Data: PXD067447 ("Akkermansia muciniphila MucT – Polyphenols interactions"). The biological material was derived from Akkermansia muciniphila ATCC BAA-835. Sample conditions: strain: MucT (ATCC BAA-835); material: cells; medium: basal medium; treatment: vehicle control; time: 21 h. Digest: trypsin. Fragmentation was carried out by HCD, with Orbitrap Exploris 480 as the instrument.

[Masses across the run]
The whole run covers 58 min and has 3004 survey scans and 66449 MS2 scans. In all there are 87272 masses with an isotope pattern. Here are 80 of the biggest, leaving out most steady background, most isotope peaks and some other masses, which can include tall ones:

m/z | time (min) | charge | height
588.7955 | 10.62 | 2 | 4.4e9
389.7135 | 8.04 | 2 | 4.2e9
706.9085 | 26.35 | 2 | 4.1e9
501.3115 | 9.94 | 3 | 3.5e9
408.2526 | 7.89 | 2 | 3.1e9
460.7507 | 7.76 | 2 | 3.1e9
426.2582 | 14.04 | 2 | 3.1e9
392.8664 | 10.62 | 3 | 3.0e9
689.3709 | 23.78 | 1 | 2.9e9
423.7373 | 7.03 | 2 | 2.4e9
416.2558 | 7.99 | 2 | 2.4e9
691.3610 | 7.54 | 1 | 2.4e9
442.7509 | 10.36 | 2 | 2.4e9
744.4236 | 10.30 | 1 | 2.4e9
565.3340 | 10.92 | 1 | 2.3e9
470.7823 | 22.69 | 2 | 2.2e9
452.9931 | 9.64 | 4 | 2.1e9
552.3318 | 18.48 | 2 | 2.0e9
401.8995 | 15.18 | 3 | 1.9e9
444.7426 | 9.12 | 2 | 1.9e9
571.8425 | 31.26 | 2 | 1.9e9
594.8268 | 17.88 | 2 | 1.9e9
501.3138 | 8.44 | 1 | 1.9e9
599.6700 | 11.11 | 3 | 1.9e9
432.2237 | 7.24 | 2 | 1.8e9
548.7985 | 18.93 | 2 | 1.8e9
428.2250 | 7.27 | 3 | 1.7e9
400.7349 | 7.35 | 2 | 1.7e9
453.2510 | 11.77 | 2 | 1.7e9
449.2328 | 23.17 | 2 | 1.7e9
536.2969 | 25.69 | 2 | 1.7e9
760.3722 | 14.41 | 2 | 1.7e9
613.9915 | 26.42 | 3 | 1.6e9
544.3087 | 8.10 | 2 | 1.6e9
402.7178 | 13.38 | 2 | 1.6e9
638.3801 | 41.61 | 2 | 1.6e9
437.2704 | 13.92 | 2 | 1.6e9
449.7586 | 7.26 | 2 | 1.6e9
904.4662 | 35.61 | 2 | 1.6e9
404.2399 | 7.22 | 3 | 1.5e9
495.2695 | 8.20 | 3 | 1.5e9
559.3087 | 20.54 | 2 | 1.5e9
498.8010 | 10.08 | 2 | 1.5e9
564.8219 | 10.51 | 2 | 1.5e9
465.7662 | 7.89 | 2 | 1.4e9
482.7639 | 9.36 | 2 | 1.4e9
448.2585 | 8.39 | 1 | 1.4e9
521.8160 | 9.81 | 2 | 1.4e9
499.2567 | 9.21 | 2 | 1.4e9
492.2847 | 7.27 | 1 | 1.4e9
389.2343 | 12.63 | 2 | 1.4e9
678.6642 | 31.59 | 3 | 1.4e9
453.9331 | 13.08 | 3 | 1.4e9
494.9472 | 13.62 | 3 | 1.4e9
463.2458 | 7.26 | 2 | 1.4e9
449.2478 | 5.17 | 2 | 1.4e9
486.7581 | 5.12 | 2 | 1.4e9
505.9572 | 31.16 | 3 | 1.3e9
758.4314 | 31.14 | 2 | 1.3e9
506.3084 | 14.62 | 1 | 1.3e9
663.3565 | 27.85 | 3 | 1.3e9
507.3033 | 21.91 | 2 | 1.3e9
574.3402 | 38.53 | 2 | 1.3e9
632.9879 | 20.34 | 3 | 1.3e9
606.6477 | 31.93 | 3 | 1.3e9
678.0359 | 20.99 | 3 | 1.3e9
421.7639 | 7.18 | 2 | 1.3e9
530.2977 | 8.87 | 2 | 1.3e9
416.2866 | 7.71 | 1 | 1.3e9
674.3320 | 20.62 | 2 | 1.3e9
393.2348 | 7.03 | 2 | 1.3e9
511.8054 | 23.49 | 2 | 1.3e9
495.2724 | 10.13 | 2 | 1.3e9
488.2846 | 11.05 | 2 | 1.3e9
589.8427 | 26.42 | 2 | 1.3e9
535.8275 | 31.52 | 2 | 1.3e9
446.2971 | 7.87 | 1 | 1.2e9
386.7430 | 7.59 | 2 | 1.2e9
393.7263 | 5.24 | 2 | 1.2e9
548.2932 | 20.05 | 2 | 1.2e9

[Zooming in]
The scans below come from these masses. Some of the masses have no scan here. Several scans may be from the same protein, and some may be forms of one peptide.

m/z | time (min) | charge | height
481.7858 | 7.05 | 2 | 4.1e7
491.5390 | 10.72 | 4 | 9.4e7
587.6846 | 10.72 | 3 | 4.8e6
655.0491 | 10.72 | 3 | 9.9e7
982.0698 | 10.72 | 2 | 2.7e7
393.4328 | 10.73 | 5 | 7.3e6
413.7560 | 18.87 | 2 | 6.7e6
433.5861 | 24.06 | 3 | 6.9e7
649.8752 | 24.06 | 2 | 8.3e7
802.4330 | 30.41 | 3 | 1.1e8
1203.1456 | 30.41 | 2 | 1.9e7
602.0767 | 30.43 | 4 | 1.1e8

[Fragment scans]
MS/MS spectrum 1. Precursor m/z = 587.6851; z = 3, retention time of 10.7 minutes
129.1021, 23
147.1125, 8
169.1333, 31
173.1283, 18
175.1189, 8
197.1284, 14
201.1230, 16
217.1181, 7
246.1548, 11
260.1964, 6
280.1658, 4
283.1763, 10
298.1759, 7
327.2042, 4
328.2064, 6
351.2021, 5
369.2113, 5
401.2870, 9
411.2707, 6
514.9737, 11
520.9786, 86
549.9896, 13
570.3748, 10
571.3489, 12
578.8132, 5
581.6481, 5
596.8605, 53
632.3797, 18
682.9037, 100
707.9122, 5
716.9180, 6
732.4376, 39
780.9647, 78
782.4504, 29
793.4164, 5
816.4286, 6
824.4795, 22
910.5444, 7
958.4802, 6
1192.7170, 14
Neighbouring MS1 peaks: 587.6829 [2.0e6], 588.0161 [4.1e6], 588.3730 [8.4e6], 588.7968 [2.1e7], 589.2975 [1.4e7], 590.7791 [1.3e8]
Plausible peptides:
- ISPVTAPGKKPDRPAVK | 99%
Source protein: Polysaccharide deacetylase (Amuc_1500, B2UL49)
Annotation:
129.1021, 23 (y1-H2O+)
147.1125, 8 (y1+)
169.1333, 31 (int PV-CO)
173.1283, 18 (a2+)
175.1189, 8 (?)
197.1284, 14 (int PV)
201.1230, 16 (b2+)
217.1181, 7 (?)
246.1548, 11 (?)
260.1964, 6 (?)
280.1658, 4 (b3-H2O+)
283.1763, 10 (int PGK)
298.1759, 7 (b3+)
327.2042, 4 (?)
328.2064, 6 (?)
351.2021, 5 (?)
369.2113, 5 (int PVTA)
401.2870, 9 (?)
411.2707, 6 (int PGKK)
514.9737, 11 (?)
520.9786, 86 (y15+++)
549.9896, 13 (y16+++)
570.3748, 10 (y5+)
571.3489, 12 (?)
578.8132, 5 (?)
581.6481, 5 (?)
596.8605, 53 (y11++)
632.3797, 18 (y12++)
682.9037, 100 (y13++)
707.9122, 5 (?)
716.9180, 6 (?)
732.4376, 39 (y14++)
780.9647, 78 (y15++)
782.4504, 29 (y7+)
793.4164, 5 (?)
816.4286, 6 (?)
824.4795, 22 (y16++)
910.5444, 7 (y8+)
958.4802, 6 (?)
1192.7170, 14 (y11+)

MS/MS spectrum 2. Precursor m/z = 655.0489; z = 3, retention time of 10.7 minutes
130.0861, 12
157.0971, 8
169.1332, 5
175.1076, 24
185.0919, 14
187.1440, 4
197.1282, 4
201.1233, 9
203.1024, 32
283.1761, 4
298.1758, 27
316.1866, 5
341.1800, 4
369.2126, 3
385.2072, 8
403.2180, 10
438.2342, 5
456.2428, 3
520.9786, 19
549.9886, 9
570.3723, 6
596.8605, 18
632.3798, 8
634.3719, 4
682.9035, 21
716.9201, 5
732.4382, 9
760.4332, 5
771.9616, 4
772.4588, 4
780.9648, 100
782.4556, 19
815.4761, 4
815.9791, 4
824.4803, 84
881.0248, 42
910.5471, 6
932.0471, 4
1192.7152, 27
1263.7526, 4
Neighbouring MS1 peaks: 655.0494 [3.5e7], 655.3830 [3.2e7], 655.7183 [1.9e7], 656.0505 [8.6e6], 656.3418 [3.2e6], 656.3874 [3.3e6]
Compared with scan 1, the neutral mass is about 202.09 Da heavier. The two peak together, so the shorter may have broken off the longer in the ion source. Shared peaks include scan 1's y11+, y11++, y12++, y13++, y14++, y15++, y16++ and y16+++. Moved by the same mass: scan 1's b2+ to 403.2180 (b4+ here).
Plausible peptides:
- TTISPVTAPGKKPDRPAVK | 99%
Source protein: Polysaccharide deacetylase (Amuc_1500, B2UL49)
Annotation:
130.0861, 12 (y1-NH3+)
157.0971, 8 (?)
169.1332, 5 (int PV-CO)
175.1076, 24 (a2+)
185.0919, 14 (b2-H2O+)
187.1440, 4 (?)
197.1282, 4 (int PV)
201.1233, 9 (int IS)
203.1024, 32 (b2+)
283.1761, 4 (int PGK)
298.1758, 27 (b3-H2O+)
316.1866, 5 (b3+)
341.1800, 4 (int KPD)
369.2126, 3 (int PVTA)
385.2072, 8 (b4-H2O+)
403.2180, 10 (b4+)
438.2342, 5 (?)
456.2428, 3 (?)
520.9786, 19 (?)
549.9886, 9 (y16+++)
570.3723, 6 (y5+)
596.8605, 18 (y11++)
632.3798, 8 (y12++)
634.3719, 4 (?)
682.9035, 21 (y13++)
716.9201, 5 (?)
732.4382, 9 (y14++)
760.4332, 5 (?)
771.9616, 4 (y15-H2O++)
772.4588, 4 (y15-H2O++ 13C)
780.9648, 100 (y15++)
782.4556, 19 (y7+)
815.4761, 4 (y16-H2O++)
815.9791, 4 (y16-H2O++ 13C)
824.4803, 84 (y16++)
881.0248, 42 (y17++)
910.5471, 6 (y8+)
932.0471, 4 (?)
1192.7152, 27 (y11+)
1263.7526, 4 (y12+)

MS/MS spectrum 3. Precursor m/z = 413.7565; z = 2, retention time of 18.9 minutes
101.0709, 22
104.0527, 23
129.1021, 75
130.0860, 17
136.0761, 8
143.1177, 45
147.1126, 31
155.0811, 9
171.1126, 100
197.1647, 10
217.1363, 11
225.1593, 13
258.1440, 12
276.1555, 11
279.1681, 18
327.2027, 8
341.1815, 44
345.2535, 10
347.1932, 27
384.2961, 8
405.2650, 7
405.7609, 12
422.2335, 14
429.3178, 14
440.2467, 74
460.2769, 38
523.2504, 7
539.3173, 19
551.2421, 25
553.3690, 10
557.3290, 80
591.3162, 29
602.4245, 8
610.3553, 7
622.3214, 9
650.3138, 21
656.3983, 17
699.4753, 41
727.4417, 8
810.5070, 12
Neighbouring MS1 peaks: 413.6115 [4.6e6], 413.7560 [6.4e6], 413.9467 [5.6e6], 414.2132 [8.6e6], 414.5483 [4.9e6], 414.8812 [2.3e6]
Plausible peptides:
- VAVPDKVV | 99%
Source protein: Polysaccharide deacetylase (Amuc_1500, B2UL49)
Annotation:
101.0709, 22 (?)
104.0527, 23 (?)
129.1021, 75 (?)
130.0860, 17 (?)
136.0761, 8 (?)
143.1177, 45 (a2+)
147.1126, 31 (?)
155.0811, 9 (?)
171.1126, 100 (b2+)
197.1647, 10 (?)
217.1363, 11 (?)
225.1593, 13 (?)
258.1440, 12 (?)
276.1555, 11 (?)
279.1681, 18 (y5++)
327.2027, 8 (?)
341.1815, 44 (int PDK)
345.2535, 10 (y3+)
347.1932, 27 (?)
384.2961, 8 (?)
405.2650, 7 (?)
405.7609, 12 (?)
422.2335, 14 (?)
429.3178, 14 (?)
440.2467, 74 (?)
460.2769, 38 (y4+)
523.2504, 7 (?)
539.3173, 19 (y5-H2O+)
551.2421, 25 (?)
553.3690, 10 (?)
557.3290, 80 (y5+)
591.3162, 29 (?)
602.4245, 8 (?)
610.3553, 7 (b6+)
622.3214, 9 (?)
650.3138, 21 (?)
656.3983, 17 (y6+)
699.4753, 41 (?)
727.4417, 8 (y7+)
810.5070, 12 (?)

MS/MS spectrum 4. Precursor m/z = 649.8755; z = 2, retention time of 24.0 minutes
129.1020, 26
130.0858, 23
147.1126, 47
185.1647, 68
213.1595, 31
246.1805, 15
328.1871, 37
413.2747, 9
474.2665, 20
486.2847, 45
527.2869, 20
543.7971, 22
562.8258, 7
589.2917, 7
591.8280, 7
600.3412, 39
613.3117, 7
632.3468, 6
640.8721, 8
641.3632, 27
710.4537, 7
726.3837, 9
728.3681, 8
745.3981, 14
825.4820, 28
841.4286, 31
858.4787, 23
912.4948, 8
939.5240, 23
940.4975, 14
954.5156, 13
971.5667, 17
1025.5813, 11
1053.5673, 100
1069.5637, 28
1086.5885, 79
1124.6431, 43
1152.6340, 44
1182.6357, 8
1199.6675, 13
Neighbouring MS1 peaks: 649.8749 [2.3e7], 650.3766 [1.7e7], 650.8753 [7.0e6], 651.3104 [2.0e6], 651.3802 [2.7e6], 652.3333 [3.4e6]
Plausible peptides:
- VLDILRDNNVK | 99%
Source protein: Polysaccharide deacetylase (Amuc_1500, B2UL49)
Annotation:
129.1020, 26 (y1-H2O+)
130.0858, 23 (y1-NH3+)
147.1126, 47 (y1+)
185.1647, 68 (a2+)
213.1595, 31 (b2+)
246.1805, 15 (y2+)
328.1871, 37 (b3+)
413.2747, 9 (?)
474.2665, 20 (y4+)
486.2847, 45 (y8++)
527.2869, 20 (b9++)
543.7971, 22 (y9++)
562.8258, 7 (?)
589.2917, 7 (y5+)
591.8280, 7 (y10-NH3++)
600.3412, 39 (y10++)
613.3117, 7 (?)
632.3468, 6 (?)
640.8721, 8 (p-H2O++)
641.3632, 27 (p-NH3++)
710.4537, 7 (b6+)
726.3837, 9 (?)
728.3681, 8 (y6-NH3+)
745.3981, 14 (y6+)
825.4820, 28 (b7+)
841.4286, 31 (?)
858.4787, 23 (y7+)
912.4948, 8 (?)
939.5240, 23 (b8+)
940.4975, 14 (?)
954.5156, 13 (?)
971.5667, 17 (y8+)
1025.5813, 11 (?)
1053.5673, 100 (b9+)
1069.5637, 28 (y9-NH3+)
1086.5885, 79 (y9+)
1124.6431, 43 (a10+)
1152.6340, 44 (b10+)
1182.6357, 8 (y10-NH3+)
1199.6675, 13 (y10+)

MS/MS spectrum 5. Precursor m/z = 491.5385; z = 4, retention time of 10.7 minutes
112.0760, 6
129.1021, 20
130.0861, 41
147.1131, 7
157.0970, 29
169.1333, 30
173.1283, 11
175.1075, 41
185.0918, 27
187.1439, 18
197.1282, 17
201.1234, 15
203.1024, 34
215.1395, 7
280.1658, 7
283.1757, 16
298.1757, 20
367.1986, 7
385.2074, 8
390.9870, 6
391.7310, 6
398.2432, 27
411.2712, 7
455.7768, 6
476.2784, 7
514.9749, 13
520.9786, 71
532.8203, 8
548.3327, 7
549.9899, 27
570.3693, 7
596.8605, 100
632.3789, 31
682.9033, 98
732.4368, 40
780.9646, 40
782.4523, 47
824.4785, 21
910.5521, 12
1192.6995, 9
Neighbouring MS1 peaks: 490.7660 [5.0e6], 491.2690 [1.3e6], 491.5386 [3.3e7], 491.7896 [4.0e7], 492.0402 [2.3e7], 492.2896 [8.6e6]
Same neutral mass as scan 2, in a different charge state and at about the same time. Recurring here: scan 2's y8+, y11++, y12++, y13++, y14++, y15++, y16++ and y16+++.
Plausible peptides:
- TTISPVTAPGKKPDRPAVK | 99%
Source protein: Polysaccharide deacetylase (Amuc_1500, B2UL49)
Annotation:
112.0760, 6 (?)
129.1021, 20 (y1-H2O+)
130.0861, 41 (y1-NH3+)
147.1131, 7 (y1+)
157.0970, 29 (?)
169.1333, 30 (int PV-CO)
173.1283, 11 (int IS-CO)
175.1075, 41 (a2+)
185.0918, 27 (b2-H2O+)
187.1439, 18 (int TI-CO)
197.1282, 17 (int PV)
201.1234, 15 (int IS)
203.1024, 34 (b2+)
215.1395, 7 (int TI)
280.1658, 7 (?)
283.1757, 16 (int PGK)
298.1757, 20 (b3-H2O+)
367.1986, 7 (?)
385.2074, 8 (b4-H2O+)
390.9870, 6 (?)
391.7310, 6 (y7++)
398.2432, 27 (y11+++)
411.2712, 7 (int PGKK)
455.7768, 6 (y8++)
476.2784, 7 (?)
514.9749, 13 (?)
520.9786, 71 (y15+++)
532.8203, 8 (?)
548.3327, 7 (y10++)
549.9899, 27 (y16+++)
570.3693, 7 (y5+)
596.8605, 100 (y11++)
632.3789, 31 (y12++)
682.9033, 98 (y13++)
732.4368, 40 (y14++)
780.9646, 40 (y15++)
782.4523, 47 (y7+)
824.4785, 21 (y16++)
910.5521, 12 (y8+)
1192.6995, 9 (?)

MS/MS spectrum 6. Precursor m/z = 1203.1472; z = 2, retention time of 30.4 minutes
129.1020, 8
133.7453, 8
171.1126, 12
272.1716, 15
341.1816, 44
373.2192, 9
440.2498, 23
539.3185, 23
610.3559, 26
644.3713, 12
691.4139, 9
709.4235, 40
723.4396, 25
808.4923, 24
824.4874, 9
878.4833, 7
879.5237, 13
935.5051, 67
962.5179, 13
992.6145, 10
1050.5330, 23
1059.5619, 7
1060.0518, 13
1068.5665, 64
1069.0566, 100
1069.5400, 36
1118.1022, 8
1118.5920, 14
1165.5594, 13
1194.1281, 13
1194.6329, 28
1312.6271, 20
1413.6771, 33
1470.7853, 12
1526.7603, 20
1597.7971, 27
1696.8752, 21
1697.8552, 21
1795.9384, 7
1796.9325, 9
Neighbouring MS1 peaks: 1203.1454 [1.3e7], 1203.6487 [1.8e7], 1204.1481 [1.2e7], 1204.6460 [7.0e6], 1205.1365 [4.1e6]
Against scan 3, this peptide measures about 1578.78 Da heavier. Shared peaks include that scan's b2+ and b6+. Moved by the same mass, divided by the ion's charge: scan 3's y5++ to 1068.5665 (y20++ here).
Plausible peptides:
- VAVPDKVVALTFDDGPHGTLTPR | 99%
Source protein: Polysaccharide deacetylase (Amuc_1500, B2UL49)
Annotation:
129.1020, 8 (?)
133.7453, 8 (?)
171.1126, 12 (b2+)
272.1716, 15 (y2+)
341.1816, 44 (int PDK)
373.2192, 9 (y3+)
440.2498, 23 (int VPDK)
539.3185, 23 (int PDKVV)
610.3559, 26 (b6+)
644.3713, 12 (y6+)
691.4139, 9 (b7-H2O+)
709.4235, 40 (b7+)
723.4396, 25 (?)
808.4923, 24 (b8+)
824.4874, 9 (?)
878.4833, 7 (y8+)
879.5237, 13 (b9+)
935.5051, 67 (y9+)
962.5179, 13 (y18++)
992.6145, 10 (b10+)
1050.5330, 23 (y10+)
1059.5619, 7 (y20-H2O++)
1060.0518, 13 (y20-NH3++)
1068.5665, 64 (y20++)
1069.0566, 100 (?)
1069.5400, 36 (?)
1118.1022, 8 (y21++)
1118.5920, 14 (?)
1165.5594, 13 (y11+)
1194.1281, 13 (?)
1194.6329, 28 (p-NH3++)
1312.6271, 20 (y12+)
1413.6771, 33 (y13+)
1470.7853, 12 (b14+)
1526.7603, 20 (y14+)
1597.7971, 27 (y15+)
1696.8752, 21 (y16+)
1697.8552, 21 (?)
1795.9384, 7 (y17+)
1796.9325, 9 (y17+ 13C)

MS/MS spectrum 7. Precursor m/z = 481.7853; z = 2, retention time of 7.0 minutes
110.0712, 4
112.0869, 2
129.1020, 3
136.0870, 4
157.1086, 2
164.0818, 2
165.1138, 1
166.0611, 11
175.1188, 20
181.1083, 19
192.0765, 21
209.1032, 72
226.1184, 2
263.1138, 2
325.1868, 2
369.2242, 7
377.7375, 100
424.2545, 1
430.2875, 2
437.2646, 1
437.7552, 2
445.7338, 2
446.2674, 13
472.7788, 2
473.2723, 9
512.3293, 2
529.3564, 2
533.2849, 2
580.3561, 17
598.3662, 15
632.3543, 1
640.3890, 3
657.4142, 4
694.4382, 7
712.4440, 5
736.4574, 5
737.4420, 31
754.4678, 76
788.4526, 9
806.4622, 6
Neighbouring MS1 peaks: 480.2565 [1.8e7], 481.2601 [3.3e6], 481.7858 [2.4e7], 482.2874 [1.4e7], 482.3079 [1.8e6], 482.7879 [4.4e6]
Plausible peptides:
- AHPQVVRR | 99%
Source protein: Polysaccharide deacetylase (Amuc_1500, B2UL49)
Annotation:
110.0712, 4 (imm. H)
112.0869, 2 (imm. R-NH3)
129.1020, 3 (?)
136.0870, 4 (?)
157.1086, 2 (y1-H2O+)
164.0818, 2 (?)
165.1138, 1 (?)
166.0611, 11 (?)
175.1188, 20 (y1+)
181.1083, 19 (a2+)
192.0765, 21 (?)
209.1032, 72 (b2+)
226.1184, 2 (int PQ)
263.1138, 2 (?)
325.1868, 2 (int PQV)
369.2242, 7 (y6-NH3++)
377.7375, 100 (y6++)
424.2545, 1 (int PQVV)
430.2875, 2 (y3+)
437.2646, 1 (?)
437.7552, 2 (y7-NH3++)
445.7338, 2 (?)
446.2674, 13 (y7++)
472.7788, 2 (p-H2O++)
473.2723, 9 (p-NH3++)
512.3293, 2 (y4-NH3+)
529.3564, 2 (y4+)
533.2849, 2 (b5+)
580.3561, 17 (int PQVVR)
598.3662, 15 (?)
632.3543, 1 (b6+)
640.3890, 3 (y5-NH3+)
657.4142, 4 (y5+)
694.4382, 7 (?)
712.4440, 5 (?)
736.4574, 5 (?)
737.4420, 31 (y6-NH3+)
754.4678, 76 (y6+)
788.4526, 9 (b7+)
806.4622, 6 (?)

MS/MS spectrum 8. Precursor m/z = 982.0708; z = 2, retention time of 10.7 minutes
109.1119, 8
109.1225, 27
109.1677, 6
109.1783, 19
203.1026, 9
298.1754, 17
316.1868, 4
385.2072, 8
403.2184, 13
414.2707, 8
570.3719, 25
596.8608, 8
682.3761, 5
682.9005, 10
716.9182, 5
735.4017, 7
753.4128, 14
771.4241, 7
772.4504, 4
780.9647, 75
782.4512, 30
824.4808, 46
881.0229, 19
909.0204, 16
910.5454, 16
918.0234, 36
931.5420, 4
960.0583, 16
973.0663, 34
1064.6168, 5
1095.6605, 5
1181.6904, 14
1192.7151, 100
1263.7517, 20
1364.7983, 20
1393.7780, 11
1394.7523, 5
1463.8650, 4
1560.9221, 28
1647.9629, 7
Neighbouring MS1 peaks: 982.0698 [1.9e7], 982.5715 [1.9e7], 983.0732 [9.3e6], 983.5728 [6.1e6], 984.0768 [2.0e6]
Same neutral mass as scan 5, in a different charge state and at about the same time. Recurring here: scan 5's b2+, y5+, y7+, y8+, y11++, y13++, y15++ and y16++.
Plausible peptides:
- TTISPVTAPGKKPDRPAVK | 99%
Source protein: Polysaccharide deacetylase (Amuc_1500, B2UL49)
Annotation:
109.1119, 8 (?)
109.1225, 27 (?)
109.1677, 6 (?)
109.1783, 19 (?)
203.1026, 9 (b2+)
298.1754, 17 (b3-H2O+)
316.1868, 4 (b3+)
385.2072, 8 (b4-H2O+)
403.2184, 13 (b4+)
414.2707, 8 (y4+)
570.3719, 25 (y5+)
596.8608, 8 (y11++)
682.3761, 5 (b7-H2O+)
682.9005, 10 (y13++)
716.9182, 5 (?)
735.4017, 7 (?)
753.4128, 14 (b8-H2O+)
771.4241, 7 (b8+)
772.4504, 4 (y15-NH3++)
780.9647, 75 (y15++)
782.4512, 30 (y7+)
824.4808, 46 (y16++)
881.0229, 19 (y17++)
909.0204, 16 (b18++)
910.5454, 16 (y8+)
918.0234, 36 (?)
931.5420, 4 (y18++)
960.0583, 16 (?)
973.0663, 34 (p-H2O++)
1064.6168, 5 (?)
1095.6605, 5 (y10+)
1181.6904, 14 (b12+)
1192.7151, 100 (y11+)
1263.7517, 20 (y12+)
1364.7983, 20 (y13+)
1393.7780, 11 (b14+)
1394.7523, 5 (?)
1463.8650, 4 (y14+)
1560.9221, 28 (y15+)
1647.9629, 7 (y16+)

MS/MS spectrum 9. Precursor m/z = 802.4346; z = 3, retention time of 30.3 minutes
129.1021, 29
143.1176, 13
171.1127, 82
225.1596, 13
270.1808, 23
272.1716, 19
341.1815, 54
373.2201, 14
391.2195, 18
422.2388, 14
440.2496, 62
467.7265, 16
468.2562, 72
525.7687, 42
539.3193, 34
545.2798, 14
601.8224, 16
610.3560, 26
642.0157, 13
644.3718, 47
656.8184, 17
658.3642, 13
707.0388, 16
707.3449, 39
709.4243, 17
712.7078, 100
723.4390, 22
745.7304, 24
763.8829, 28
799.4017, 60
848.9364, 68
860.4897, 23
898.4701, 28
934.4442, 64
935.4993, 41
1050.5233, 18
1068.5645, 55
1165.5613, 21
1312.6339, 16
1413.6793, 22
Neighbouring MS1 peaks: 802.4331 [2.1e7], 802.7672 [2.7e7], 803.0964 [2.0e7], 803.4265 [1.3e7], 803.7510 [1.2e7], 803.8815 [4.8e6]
The same neutral mass as scan 6, at another charge and at about the same time. Recurring here: that scan's y3+, y6+, y9+, y10+, y11+, y12+, y13+ and y20++.
Plausible peptides:
- VAVPDKVVALTFDDGPHGTLTPR | 99%
Source protein: Polysaccharide deacetylase (Amuc_1500, B2UL49)
Annotation:
129.1021, 29 (?)
143.1176, 13 (a2+)
171.1127, 82 (b2+)
225.1596, 13 (?)
270.1808, 23 (b3+)
272.1716, 19 (y2+)
341.1815, 54 (int PDK)
373.2201, 14 (y3+)
391.2195, 18 (y7++)
422.2388, 14 (?)
440.2496, 62 (int VPDK)
467.7265, 16 (?)
468.2562, 72 (y9++)
525.7687, 42 (y10++)
539.3193, 34 (int PDKVV)
545.2798, 14 (?)
601.8224, 16 (?)
610.3560, 26 (b6+)
642.0157, 13 (?)
644.3718, 47 (y6+)
656.8184, 17 (y12++)
658.3642, 13 (?)
707.0388, 16 (?)
707.3449, 39 (y13++)
709.4243, 17 (b7+)
712.7078, 100 (y20+++)
723.4390, 22 (?)
745.7304, 24 (y21+++)
763.8829, 28 (y14++)
799.4017, 60 (y15++)
848.9364, 68 (y16++)
860.4897, 23 (?)
898.4701, 28 (y17++)
934.4442, 64 (?)
935.4993, 41 (y9+)
1050.5233, 18 (y10+)
1068.5645, 55 (y20++)
1165.5613, 21 (y11+)
1312.6339, 16 (y12+)
1413.6793, 22 (y13+)

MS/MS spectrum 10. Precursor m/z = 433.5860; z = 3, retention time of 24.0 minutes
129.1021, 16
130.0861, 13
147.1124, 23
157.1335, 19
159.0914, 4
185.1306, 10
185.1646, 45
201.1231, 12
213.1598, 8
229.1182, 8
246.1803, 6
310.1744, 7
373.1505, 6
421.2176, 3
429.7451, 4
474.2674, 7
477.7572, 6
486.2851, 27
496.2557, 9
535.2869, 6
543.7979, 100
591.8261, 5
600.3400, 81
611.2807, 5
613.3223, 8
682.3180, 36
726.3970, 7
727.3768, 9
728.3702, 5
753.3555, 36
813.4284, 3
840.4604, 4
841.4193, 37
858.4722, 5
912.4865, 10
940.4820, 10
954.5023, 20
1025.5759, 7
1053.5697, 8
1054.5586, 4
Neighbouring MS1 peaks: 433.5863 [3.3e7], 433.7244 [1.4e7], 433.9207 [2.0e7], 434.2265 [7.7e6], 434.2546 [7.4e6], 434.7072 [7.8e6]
Same neutral mass as scan 4, in a different charge state and at about the same time. Shared peaks include that scan's b9+, y1+, y2+, y4+, y7+, y8++, y9++ and y10++.
Plausible peptides:
- VLDILRDNNVK | 99%
Source protein: Polysaccharide deacetylase (Amuc_1500, B2UL49)
Annotation:
129.1021, 16 (y1-H2O+)
130.0861, 13 (y1-NH3+)
147.1124, 23 (y1+)
157.1335, 19 (?)
159.0914, 4 (?)
185.1306, 10 (?)
185.1646, 45 (a2+)
201.1231, 12 (int LD-CO)
213.1598, 8 (b2+)
229.1182, 8 (int LD)
246.1803, 6 (y2+)
310.1744, 7 (b3-H2O+)
373.1505, 6 (?)
421.2176, 3 (?)
429.7451, 4 (y7++)
474.2674, 7 (y4+)
477.7572, 6 (?)
486.2851, 27 (y8++)
496.2557, 9 (?)
535.2869, 6 (y9-NH3++)
543.7979, 100 (y9++)
591.8261, 5 (y10-NH3++)
600.3400, 81 (y10++)
611.2807, 5 (?)
613.3223, 8 (?)
682.3180, 36 (?)
726.3970, 7 (?)
727.3768, 9 (y6-H2O+)
728.3702, 5 (y6-NH3+)
753.3555, 36 (?)
813.4284, 3 (?)
840.4604, 4 (y7-H2O+)
841.4193, 37 (?)
858.4722, 5 (y7+)
912.4865, 10 (?)
940.4820, 10 (?)
954.5023, 20 (?)
1025.5759, 7 (a9+)
1053.5697, 8 (b9+)
1054.5586, 4 (?)
Apparently also in the isolation window: LAADWYK, 2+, precursor 433.72. Ions: y3+ 496.2557, y4+ 611.2807, y5+ 682.3180, y6+ 753.3555

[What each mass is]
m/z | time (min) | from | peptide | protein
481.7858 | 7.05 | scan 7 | AHPQVVRR | Polysaccharide deacetylase (B2UL49)
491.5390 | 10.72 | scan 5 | TTISPVTAPGKKPDRPAVK | Polysaccharide deacetylase (B2UL49)
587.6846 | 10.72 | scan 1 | ISPVTAPGKKPDRPAVK | Polysaccharide deacetylase (B2UL49)
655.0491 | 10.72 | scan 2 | TTISPVTAPGKKPDRPAVK | Polysaccharide deacetylase (B2UL49)
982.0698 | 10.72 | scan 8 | TTISPVTAPGKKPDRPAVK | Polysaccharide deacetylase (B2UL49)
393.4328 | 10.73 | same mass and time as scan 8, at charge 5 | TTISPVTAPGKKPDRPAVK | Polysaccharide deacetylase (B2UL49)
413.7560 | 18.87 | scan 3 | VAVPDKVV | Polysaccharide deacetylase (B2UL49)
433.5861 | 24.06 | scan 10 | VLDILRDNNVK | Polysaccharide deacetylase (B2UL49)
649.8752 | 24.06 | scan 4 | VLDILRDNNVK | Polysaccharide deacetylase (B2UL49)
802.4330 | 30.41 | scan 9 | VAVPDKVVALTFDDGPHGTLTPR | Polysaccharide deacetylase (B2UL49)
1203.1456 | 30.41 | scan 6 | VAVPDKVVALTFDDGPHGTLTPR | Polysaccharide deacetylase (B2UL49)
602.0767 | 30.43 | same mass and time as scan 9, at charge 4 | VAVPDKVVALTFDDGPHGTLTPR | Polysaccharide deacetylase (B2UL49)

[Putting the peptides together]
- Scans 1, 2, 3, 4, 5, 6, 7, 8, 9 and 10: 6 peptides of Polysaccharide deacetylase (Amuc_1500, B2UL49). These scans cover residues 34-52, 84-117 and 129-136 of its 320 residues.